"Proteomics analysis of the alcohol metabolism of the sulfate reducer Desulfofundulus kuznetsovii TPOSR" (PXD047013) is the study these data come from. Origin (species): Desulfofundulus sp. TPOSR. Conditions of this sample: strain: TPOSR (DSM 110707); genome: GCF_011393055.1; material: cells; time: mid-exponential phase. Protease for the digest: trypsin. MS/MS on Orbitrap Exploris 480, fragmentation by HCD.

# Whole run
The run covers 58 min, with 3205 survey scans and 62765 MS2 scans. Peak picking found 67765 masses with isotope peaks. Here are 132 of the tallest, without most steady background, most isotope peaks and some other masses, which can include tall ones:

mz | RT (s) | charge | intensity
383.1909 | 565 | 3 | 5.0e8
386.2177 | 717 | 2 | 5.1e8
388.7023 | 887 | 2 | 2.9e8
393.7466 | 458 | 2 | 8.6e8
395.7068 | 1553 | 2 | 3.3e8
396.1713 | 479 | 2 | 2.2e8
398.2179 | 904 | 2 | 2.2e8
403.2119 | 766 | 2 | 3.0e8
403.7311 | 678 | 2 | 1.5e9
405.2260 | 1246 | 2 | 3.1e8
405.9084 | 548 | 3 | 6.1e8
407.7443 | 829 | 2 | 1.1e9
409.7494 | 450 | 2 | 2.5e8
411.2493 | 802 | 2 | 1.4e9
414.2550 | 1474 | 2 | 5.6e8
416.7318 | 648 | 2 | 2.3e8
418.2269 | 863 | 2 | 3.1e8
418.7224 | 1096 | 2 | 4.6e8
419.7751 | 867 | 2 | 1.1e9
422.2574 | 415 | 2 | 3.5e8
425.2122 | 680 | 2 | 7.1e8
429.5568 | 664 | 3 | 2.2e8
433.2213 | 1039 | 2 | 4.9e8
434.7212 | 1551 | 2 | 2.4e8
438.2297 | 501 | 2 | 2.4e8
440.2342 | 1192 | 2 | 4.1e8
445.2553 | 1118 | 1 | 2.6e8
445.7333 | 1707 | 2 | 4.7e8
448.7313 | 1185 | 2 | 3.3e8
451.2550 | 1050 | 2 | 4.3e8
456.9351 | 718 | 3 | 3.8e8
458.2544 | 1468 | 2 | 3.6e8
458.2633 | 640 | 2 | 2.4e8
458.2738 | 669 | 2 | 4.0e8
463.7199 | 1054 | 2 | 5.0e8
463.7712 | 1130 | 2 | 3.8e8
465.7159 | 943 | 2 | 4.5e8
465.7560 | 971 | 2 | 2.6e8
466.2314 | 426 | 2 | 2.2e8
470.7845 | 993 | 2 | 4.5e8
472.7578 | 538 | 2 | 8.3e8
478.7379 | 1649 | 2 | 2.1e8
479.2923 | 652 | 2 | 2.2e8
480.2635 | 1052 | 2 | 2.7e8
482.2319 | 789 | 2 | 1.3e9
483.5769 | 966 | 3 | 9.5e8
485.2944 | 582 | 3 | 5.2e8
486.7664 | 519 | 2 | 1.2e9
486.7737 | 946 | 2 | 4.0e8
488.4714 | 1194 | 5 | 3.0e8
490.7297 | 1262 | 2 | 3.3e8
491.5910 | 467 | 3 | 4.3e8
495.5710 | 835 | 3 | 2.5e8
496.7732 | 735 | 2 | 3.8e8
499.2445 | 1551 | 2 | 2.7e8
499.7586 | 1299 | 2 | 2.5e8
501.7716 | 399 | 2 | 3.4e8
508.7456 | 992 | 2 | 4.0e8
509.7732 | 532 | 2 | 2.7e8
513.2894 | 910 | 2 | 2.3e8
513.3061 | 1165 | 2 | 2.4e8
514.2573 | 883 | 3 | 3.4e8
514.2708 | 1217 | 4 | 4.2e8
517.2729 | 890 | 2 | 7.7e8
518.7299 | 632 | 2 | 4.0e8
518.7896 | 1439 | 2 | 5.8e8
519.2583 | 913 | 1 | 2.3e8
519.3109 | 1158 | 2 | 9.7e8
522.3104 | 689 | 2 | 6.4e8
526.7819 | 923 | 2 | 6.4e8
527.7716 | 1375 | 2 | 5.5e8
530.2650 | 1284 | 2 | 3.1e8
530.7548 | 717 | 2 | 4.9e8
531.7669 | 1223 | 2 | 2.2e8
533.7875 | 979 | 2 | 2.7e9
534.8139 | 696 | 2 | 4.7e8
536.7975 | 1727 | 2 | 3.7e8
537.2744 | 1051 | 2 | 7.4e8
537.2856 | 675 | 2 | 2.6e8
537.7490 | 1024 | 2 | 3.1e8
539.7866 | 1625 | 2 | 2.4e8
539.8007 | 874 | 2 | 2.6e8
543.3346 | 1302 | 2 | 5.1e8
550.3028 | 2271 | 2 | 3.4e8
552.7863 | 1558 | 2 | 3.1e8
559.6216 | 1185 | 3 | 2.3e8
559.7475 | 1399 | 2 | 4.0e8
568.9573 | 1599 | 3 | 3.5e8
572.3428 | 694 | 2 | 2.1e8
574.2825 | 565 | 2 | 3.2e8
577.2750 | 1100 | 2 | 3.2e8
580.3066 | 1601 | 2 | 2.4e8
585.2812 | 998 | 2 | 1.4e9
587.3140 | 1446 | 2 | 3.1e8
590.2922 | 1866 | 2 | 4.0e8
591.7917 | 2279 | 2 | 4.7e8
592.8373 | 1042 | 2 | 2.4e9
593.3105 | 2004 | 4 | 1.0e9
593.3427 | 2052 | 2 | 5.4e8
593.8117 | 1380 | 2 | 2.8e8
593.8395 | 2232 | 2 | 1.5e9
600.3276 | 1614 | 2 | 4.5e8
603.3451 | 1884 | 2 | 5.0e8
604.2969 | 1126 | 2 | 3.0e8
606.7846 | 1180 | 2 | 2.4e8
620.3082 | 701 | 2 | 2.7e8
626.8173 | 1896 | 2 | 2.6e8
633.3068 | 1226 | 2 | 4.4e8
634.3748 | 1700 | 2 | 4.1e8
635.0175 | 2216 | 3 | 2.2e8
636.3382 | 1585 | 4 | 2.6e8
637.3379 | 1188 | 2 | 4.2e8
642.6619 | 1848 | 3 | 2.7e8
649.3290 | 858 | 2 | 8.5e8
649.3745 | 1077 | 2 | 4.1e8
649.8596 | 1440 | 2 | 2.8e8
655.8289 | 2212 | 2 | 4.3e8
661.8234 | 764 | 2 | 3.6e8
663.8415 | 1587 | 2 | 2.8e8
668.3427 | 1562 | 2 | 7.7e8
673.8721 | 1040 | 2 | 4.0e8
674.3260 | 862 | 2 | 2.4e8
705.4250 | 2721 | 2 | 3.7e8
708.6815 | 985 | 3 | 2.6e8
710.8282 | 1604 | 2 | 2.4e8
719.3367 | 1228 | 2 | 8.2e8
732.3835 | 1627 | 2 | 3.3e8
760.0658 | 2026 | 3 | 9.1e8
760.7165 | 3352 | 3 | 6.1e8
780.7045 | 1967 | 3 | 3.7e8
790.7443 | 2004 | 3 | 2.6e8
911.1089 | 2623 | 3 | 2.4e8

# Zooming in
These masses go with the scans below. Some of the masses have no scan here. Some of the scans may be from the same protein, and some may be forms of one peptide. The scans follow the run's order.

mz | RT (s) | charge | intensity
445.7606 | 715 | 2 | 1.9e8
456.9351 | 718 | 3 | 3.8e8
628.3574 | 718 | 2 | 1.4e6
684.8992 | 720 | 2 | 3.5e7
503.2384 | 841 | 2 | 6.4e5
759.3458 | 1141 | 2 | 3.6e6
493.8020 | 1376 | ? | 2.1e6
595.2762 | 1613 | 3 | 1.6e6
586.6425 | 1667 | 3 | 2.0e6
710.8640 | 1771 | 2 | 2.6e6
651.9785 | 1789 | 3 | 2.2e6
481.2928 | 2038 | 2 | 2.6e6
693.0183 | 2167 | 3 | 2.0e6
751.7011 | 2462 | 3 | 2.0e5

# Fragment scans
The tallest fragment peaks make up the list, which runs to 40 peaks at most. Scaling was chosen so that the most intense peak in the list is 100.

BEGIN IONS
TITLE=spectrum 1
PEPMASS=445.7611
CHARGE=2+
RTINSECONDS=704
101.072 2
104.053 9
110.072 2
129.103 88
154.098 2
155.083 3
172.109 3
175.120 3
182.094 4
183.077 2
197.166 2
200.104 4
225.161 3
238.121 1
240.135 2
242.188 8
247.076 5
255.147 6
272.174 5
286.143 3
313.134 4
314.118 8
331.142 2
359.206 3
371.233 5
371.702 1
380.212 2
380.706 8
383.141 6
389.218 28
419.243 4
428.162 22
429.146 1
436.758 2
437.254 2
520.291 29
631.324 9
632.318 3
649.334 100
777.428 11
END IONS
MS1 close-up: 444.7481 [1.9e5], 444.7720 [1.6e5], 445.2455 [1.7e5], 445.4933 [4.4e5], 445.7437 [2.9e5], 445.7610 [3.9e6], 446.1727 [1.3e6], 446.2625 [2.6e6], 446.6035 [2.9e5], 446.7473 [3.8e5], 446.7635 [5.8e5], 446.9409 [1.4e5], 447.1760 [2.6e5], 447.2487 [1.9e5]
Rank 1: LKETFPR
Confidence: very strong, 99%
Protein: Succinate dehydrogenase / fumarate reductase flavoprotein subunit (SAMN02745219_03089, A0A1M6L904, Desulfofundulus thermosubterraneus)
Matched peaks: 175.120 -> y1+, 225.161 -> b2-NH3+, 242.188 -> b2+, 255.147 -> y2-NH3+, 272.174 -> y2+, 371.233 -> b3+, 380.212 -> y6-H2O++, 380.706 -> y6-NH3++, 389.218 -> y6++, 419.243 -> y3+, 436.758 -> prec-H2O++, 520.291 -> y4+, 631.324 -> y5-H2O+, 649.334 -> y5+, 777.428 -> y6+

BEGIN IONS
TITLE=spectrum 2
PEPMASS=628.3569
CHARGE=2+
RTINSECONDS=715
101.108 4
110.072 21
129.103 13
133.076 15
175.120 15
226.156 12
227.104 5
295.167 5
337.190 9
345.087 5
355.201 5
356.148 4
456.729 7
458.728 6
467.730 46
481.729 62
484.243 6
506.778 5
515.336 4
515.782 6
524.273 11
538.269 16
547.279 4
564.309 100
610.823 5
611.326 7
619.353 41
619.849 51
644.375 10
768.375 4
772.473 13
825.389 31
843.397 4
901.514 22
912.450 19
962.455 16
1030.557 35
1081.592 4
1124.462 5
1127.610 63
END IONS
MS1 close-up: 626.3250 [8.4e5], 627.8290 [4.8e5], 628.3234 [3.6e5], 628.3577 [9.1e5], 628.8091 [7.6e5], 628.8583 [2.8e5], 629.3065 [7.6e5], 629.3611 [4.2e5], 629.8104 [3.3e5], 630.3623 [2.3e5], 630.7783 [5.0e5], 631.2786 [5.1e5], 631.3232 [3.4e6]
Rank 1: KPEEKENLLR
Confidence: very strong, 99%
Protein: Succinate dehydrogenase / fumarate reductase flavoprotein subunit (SAMN02745219_03089, A0A1M6L904, Desulfofundulus thermosubterraneus)
Matched peaks: 101.108 -> a1+, 175.120 -> y1+, 226.156 -> b2+, 227.104 -> internal PE, 337.190 -> b3-H2O+, 355.201 -> b3+, 356.148 -> internal PEE, 484.243 -> b4+, 506.778 -> y8-H2O++, 515.336 -> y4+, 515.782 -> y8++, 564.309 -> y9++, 619.353 -> prec-H2O++, 619.849 -> prec-NH3++, 644.375 -> y5+, 772.473 -> y6+, 901.514 -> y7+, 1030.557 -> y8+, 1081.592 -> b9+, 1127.610 -> y9+

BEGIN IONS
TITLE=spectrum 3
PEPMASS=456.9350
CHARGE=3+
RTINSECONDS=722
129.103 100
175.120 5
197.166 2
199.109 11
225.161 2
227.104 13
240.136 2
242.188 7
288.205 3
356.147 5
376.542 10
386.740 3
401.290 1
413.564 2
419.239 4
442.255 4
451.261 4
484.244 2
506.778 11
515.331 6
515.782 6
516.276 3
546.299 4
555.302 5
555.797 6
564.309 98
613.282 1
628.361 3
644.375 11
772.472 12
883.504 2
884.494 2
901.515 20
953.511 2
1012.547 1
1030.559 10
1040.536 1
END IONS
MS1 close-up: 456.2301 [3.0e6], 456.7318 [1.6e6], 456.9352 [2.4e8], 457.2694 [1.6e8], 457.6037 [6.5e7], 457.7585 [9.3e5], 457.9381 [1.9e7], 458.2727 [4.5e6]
Relative to scan 2, the neutral mass is about 113.08 Da heavier. The two peak together, so the shorter may have broken off the longer in the ion source. Recurring here: that scan's y1+, y4+, y5+, y6+, y7+, y8+, y8++ and y9++.
Rank 1: LKPEEKENLLR
Confidence: very strong, 99%
Protein: Succinate dehydrogenase / fumarate reductase flavoprotein subunit (SAMN02745219_03089, A0A1M6L904, Desulfofundulus thermosubterraneus)
Matched peaks: 175.120 -> y1+, 199.109 -> internal PE-CO, 225.161 -> b2-NH3+, 227.104 -> internal PE, 242.188 -> b2+, 288.205 -> y2+, 356.147 -> internal PEE, 376.542 -> y9+++, 386.740 -> y6++, 401.290 -> y3+, 419.239 -> y10+++, 442.255 -> y7-H2O++, 451.261 -> y7++, 484.244 -> internal KPEE, 506.778 -> y8-H2O++, 515.331 -> y4+, 515.782 -> y8++, 555.302 -> y9-H2O++, 555.797 -> y9-NH3++, 564.309 -> y9++, 613.282 -> internal PEEKE, 628.361 -> y10++, 644.375 -> y5+, 772.472 -> y6+, 883.504 -> y7-H2O+, 884.494 -> y7-NH3+, 901.515 -> y7+, 1012.547 -> y8-H2O+, 1030.559 -> y8+

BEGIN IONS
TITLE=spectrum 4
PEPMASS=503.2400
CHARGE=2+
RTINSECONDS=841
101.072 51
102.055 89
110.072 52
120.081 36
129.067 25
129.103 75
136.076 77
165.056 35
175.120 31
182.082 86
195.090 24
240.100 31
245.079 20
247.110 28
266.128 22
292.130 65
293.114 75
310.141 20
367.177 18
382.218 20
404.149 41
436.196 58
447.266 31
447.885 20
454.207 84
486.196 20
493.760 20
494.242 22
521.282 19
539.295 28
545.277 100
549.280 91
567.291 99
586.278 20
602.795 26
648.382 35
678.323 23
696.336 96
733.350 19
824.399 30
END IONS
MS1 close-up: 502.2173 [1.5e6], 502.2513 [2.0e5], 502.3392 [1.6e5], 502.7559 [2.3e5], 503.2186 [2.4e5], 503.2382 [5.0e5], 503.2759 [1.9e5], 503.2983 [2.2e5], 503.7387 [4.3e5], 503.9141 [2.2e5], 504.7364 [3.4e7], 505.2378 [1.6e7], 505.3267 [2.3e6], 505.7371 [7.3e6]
Rank 1: HGATSIEQY
Confidence: very strong, 99%
Protein: Glutamate--tRNA ligase (gltX, A0A1M6G3F8, Desulfofundulus thermosubterraneus)
Matched peaks: 101.072 -> Imm-Q, 102.055 -> Imm-E, 110.072 -> Imm-H, 129.067 -> internal GA, 136.076 -> Imm-Y, 182.082 -> y1+, 195.090 -> b2+, 266.128 -> b3+, 292.130 -> y2-H2O+, 293.114 -> y2-NH3+, 310.141 -> y2+, 367.177 -> b4+, 436.196 -> b5-H2O+, 454.207 -> b5+, 494.242 -> prec-H2O++, 539.295 -> a6+, 549.280 -> b6-H2O+, 567.291 -> b6+, 678.323 -> b7-H2O+, 696.336 -> b7+, 824.399 -> b8+

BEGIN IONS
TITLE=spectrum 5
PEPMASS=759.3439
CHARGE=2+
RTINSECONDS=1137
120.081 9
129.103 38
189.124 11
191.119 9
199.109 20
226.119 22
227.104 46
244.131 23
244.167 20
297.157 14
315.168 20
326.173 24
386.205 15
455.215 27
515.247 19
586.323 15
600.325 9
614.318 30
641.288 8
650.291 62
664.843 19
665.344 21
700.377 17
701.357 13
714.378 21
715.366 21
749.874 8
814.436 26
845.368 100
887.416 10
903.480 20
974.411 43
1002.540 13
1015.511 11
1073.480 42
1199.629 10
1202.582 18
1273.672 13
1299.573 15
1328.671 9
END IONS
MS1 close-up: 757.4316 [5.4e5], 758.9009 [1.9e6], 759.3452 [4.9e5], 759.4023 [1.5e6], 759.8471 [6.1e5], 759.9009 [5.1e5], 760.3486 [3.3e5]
Rank 1: FAPEVEPEDEEAR
Confidence: strong, 85%
Close rivals: other [very weak, 15%]
Protein: Glutamate--tRNA ligase (gltX, A0A1M6G3F8, Desulfofundulus thermosubterraneus)
Matched peaks: 120.081 -> Imm-F, 191.119 -> a2+, 326.173 -> internal PEV, 455.215 -> internal PEVE, 641.288 -> y11-H2O++, 650.291 -> y11++, 845.368 -> y7+, 974.411 -> y8+, 1073.480 -> y9+, 1299.573 -> y11+

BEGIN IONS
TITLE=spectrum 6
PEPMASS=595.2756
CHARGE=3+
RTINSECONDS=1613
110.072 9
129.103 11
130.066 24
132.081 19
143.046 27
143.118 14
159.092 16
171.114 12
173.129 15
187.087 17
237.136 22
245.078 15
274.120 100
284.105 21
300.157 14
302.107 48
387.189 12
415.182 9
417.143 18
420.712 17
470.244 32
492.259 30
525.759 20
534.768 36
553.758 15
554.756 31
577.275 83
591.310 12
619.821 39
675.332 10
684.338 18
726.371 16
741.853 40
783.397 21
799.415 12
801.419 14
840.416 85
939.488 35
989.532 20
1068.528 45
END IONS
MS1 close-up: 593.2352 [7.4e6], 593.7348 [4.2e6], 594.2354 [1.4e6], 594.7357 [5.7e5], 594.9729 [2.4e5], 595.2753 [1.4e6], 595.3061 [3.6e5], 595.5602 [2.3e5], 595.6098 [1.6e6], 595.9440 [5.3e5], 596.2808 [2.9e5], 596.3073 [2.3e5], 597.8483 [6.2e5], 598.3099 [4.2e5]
Rank 1: DWDEGIEVGGPHGPYR
Confidence: very strong, 99%
Protein: Glutamate--tRNA ligase (gltX, A0A1M6G3F8, Desulfofundulus thermosubterraneus)
Matched peaks: 110.072 -> Imm-H, 143.118 -> internal GI-CO, 159.092 -> Imm-W, 171.114 -> internal GI, 245.078 -> internal DE, 274.120 -> a2+, 284.105 -> b2-H2O+, 300.157 -> internal EGI, 415.182 -> internal DEGI, 417.143 -> b3+, 420.712 -> y8++, 470.244 -> y9++, 492.259 -> y4+, 525.759 -> y10-H2O++, 534.768 -> y10++, 591.310 -> y11++, 619.821 -> y12++, 675.332 -> y13-H2O++, 684.338 -> y13++, 726.371 -> y6+, 741.853 -> y14++, 783.397 -> y7+, 840.416 -> y8+, 939.488 -> y9+, 1068.528 -> y10+

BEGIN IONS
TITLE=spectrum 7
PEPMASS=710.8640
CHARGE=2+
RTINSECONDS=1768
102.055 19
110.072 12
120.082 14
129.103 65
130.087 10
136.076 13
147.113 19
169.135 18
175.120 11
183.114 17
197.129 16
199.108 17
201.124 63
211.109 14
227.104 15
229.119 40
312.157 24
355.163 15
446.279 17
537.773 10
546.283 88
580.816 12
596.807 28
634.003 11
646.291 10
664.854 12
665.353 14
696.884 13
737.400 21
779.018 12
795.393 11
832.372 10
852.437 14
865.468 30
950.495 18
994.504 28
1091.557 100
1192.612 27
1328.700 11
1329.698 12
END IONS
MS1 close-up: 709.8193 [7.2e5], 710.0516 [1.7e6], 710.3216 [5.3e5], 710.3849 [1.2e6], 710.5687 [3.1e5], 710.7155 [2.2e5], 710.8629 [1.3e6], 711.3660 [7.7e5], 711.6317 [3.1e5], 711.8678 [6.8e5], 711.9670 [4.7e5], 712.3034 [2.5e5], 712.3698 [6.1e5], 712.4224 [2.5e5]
Rank 1: EVTPEQYQWLK
Confidence: very strong, 99%
Protein: Glutamate--tRNA ligase (gltX, A0A1M6G3F8, Desulfofundulus thermosubterraneus)
Matched peaks: 102.055 -> a1+, 129.103 -> y1-H2O+, 130.087 -> y1-NH3+, 136.076 -> Imm-Y, 147.113 -> y1+, 199.108 -> internal TP, 201.124 -> a2+, 211.109 -> b2-H2O+, 227.104 -> internal PE, 229.119 -> b2+, 312.157 -> b3-H2O+, 355.163 -> internal PEQ, 446.279 -> y3+, 537.773 -> y8-NH3++, 546.283 -> y8++, 596.807 -> y9++, 646.291 -> internal PEQYQ, 737.400 -> y5+, 832.372 -> internal PEQYQW, 865.468 -> y6+, 994.504 -> y7+, 1091.557 -> y8+, 1192.612 -> y9+

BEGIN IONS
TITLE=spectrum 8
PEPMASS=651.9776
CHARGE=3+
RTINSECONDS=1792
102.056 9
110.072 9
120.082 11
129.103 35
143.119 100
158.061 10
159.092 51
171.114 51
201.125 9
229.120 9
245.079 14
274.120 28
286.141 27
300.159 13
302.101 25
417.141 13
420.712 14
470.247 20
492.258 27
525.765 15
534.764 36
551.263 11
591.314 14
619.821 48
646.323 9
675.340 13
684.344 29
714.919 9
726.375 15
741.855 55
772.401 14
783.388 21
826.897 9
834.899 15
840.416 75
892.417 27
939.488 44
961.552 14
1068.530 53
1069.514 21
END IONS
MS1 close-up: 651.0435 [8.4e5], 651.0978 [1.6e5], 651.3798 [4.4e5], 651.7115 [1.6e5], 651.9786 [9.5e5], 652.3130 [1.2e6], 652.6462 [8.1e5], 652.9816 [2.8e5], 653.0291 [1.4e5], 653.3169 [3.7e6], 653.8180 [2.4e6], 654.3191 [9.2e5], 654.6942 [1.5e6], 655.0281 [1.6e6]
Relative to scan 6, this peptide measures about 170.11 Da heavier. The peaks in common include scan 6's y9+, y9++, y10+, y10++, y11++, y12++, y13++ and y14++.
Rank 1: GLDWDEGIEVGGPHGPYR
Confidence: very strong, 99%
Protein: Glutamate--tRNA ligase (gltX, A0A1M6G3F8, Desulfofundulus thermosubterraneus)
Matched peaks: 102.056 -> Imm-E, 110.072 -> Imm-H, 143.119 -> a2+, 159.092 -> Imm-W, 171.114 -> b2+, 201.125 -> internal LD-CO, 229.120 -> internal LD, 245.079 -> internal DE, 286.141 -> b3+, 300.159 -> internal EGI, 302.101 -> internal DEG, 417.141 -> internal DWD, 420.712 -> y8++, 470.247 -> y9++, 492.258 -> y4+, 525.765 -> y10-H2O++, 534.764 -> y10++, 591.314 -> y11++, 619.821 -> y12++, 675.340 -> y13-H2O++, 684.344 -> y13++, 726.375 -> y6+, 741.855 -> y14++, 783.388 -> y7+, 834.899 -> y15++, 840.416 -> y8+, 892.417 -> y16++, 939.488 -> y9+, 1068.530 -> y10+

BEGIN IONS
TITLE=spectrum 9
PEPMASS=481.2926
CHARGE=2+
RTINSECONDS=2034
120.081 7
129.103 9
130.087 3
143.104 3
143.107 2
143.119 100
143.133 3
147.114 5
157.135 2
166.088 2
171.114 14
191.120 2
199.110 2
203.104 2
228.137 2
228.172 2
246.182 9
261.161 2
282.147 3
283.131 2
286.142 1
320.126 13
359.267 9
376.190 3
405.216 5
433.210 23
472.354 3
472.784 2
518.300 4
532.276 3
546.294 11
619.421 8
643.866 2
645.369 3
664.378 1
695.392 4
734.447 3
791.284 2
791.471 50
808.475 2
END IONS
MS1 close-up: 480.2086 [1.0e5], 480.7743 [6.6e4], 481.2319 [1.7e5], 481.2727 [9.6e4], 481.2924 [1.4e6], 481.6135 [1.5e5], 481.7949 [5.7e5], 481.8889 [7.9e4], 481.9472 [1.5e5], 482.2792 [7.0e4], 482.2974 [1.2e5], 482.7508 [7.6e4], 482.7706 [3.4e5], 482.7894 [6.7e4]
Rank 1: GIGDFIIVK
Confidence: very strong, 99%
Protein: Glutamate--tRNA ligase (gltX, A0A1M6G3F8, Desulfofundulus thermosubterraneus)
Matched peaks: 120.081 -> Imm-F, 129.103 -> y1-H2O+, 130.087 -> y1-NH3+, 143.119 -> a2+, 147.114 -> y1+, 171.114 -> b2+, 228.137 -> b3+, 228.172 -> y2-H2O+, 246.182 -> y2+, 261.161 -> internal FI, 286.142 -> internal IGD, 320.126 -> internal GDF, 359.267 -> y3+, 376.190 -> internal DFI, 433.210 -> internal IGDF, 472.354 -> y4+, 472.784 -> prec-NH3++, 619.421 -> y5+, 734.447 -> y6+, 791.471 -> y7+

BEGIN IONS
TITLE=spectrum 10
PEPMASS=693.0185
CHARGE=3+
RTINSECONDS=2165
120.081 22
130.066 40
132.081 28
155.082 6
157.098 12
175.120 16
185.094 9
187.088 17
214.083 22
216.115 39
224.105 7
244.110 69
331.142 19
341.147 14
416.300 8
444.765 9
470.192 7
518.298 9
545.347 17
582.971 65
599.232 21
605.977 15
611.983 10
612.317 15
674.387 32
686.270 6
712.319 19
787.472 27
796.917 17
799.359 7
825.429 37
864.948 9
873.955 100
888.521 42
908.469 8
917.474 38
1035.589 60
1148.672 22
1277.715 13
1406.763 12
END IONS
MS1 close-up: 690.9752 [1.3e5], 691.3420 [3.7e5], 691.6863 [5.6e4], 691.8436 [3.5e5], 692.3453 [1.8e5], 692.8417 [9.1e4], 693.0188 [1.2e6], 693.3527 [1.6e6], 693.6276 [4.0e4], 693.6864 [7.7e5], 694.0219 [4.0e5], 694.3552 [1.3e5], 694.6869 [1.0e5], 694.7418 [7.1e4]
Rank 1: GWSPGGEEEIFTLEELKR
Confidence: very strong, 99%
Protein: Glutamate--tRNA ligase (gltX, A0A1M6G3F8, Desulfofundulus thermosubterraneus)
Matched peaks: 120.081 -> Imm-F, 155.082 -> internal PG, 157.098 -> internal SP-CO, 175.120 -> y1+, 185.094 -> internal SP, 216.115 -> a2+, 244.110 -> b2+, 331.142 -> b3+, 341.147 -> internal PGGE, 416.300 -> y3+, 444.765 -> y7++, 470.192 -> internal PGGEE, 518.298 -> y8++, 545.347 -> y4+, 582.971 -> y15+++, 599.232 -> internal PGGEEE, 611.983 -> y16+++, 612.317 -> y16+++ isotope, 674.387 -> y5+, 787.472 -> y6+, 796.917 -> y13++, 825.429 -> y14++, 864.948 -> y15-H2O++, 873.955 -> y15++, 888.521 -> y7+, 908.469 -> y16-H2O++, 917.474 -> y16++, 1035.589 -> y8+, 1148.672 -> y9+, 1277.715 -> y10+, 1406.763 -> y11+

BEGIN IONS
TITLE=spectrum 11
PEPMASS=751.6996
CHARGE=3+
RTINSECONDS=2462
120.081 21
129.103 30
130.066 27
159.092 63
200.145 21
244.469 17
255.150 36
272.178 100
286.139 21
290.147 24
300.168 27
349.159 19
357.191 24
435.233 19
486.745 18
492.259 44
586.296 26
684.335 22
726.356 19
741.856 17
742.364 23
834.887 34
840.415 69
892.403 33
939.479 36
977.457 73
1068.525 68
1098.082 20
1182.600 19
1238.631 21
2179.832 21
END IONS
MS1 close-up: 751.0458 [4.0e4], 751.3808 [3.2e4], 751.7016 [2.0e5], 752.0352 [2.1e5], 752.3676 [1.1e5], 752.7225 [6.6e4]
Relative to scan 8, this peptide measures about 299.17 Da heavier. Recurring here: scan 8's y4+, y8+, y9+, y10+, y13++, y14++, y15++ and y16++.
Rank 1: WLGLDWDEGIEVGGPHGPYR
Confidence: very strong, 99%
Protein: Glutamate--tRNA ligase (gltX, A0A1M6G3F8, Desulfofundulus thermosubterraneus)
Matched peaks: 159.092 -> Imm-W, 272.178 -> a2+, 286.139 -> internal GLD, 300.168 -> b2+, 349.159 -> internal GGPH, 357.191 -> b3+, 435.233 -> y3+, 492.259 -> y4+, 684.335 -> y13++, 726.356 -> y6+, 741.856 -> y14++, 742.364 -> y14++ isotope, 834.887 -> y15++, 840.415 -> y8+, 892.403 -> y16++, 939.479 -> y9+, 977.457 -> y18++, 1068.525 -> y10+, 1238.631 -> y12+

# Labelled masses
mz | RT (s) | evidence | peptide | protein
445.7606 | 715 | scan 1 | LKETFPR | Succinate dehydrogenase / fumarate reductase flavoprotein subunit (A0A1M6L904)
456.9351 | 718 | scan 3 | LKPEEKENLLR | Succinate dehydrogenase / fumarate reductase flavoprotein subunit (A0A1M6L904)
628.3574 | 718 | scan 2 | KPEEKENLLR | Succinate dehydrogenase / fumarate reductase flavoprotein subunit (A0A1M6L904)
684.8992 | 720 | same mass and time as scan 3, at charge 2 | LKPEEKENLLR | Succinate dehydrogenase / fumarate reductase flavoprotein subunit (A0A1M6L904)
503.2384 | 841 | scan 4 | HGATSIEQY | gltX
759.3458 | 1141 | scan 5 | FAPEVEPEDEEAR | gltX
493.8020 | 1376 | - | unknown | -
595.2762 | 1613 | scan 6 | DWDEGIEVGGPHGPYR | gltX
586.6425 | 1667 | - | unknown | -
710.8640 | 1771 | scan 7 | EVTPEQYQWLK | gltX
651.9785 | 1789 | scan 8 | GLDWDEGIEVGGPHGPYR | gltX
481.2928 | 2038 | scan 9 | GIGDFIIVK | gltX
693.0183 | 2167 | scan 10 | GWSPGGEEEIFTLEELKR | gltX
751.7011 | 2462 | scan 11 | WLGLDWDEGIEVGGPHGPYR | gltX

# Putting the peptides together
- Scans 1, 2 and 3: 3 peptides of Succinate dehydrogenase / fumarate reductase flavoprotein subunit (SAMN02745219_03089, A0A1M6L904, Desulfofundulus thermosubterraneus). These scans cover residues 21-38 of its 533 residues.
- Scans 4, 5, 6, 7, 8, 9, 10 and 11: 8 peptides of Glutamate--tRNA ligase (gltX, A0A1M6G3F8, Desulfofundulus thermosubterraneus). These scans cover residues 64-83, 180-188, 256-264, 282-299, 351-361 and 385-397 of its 482 residues.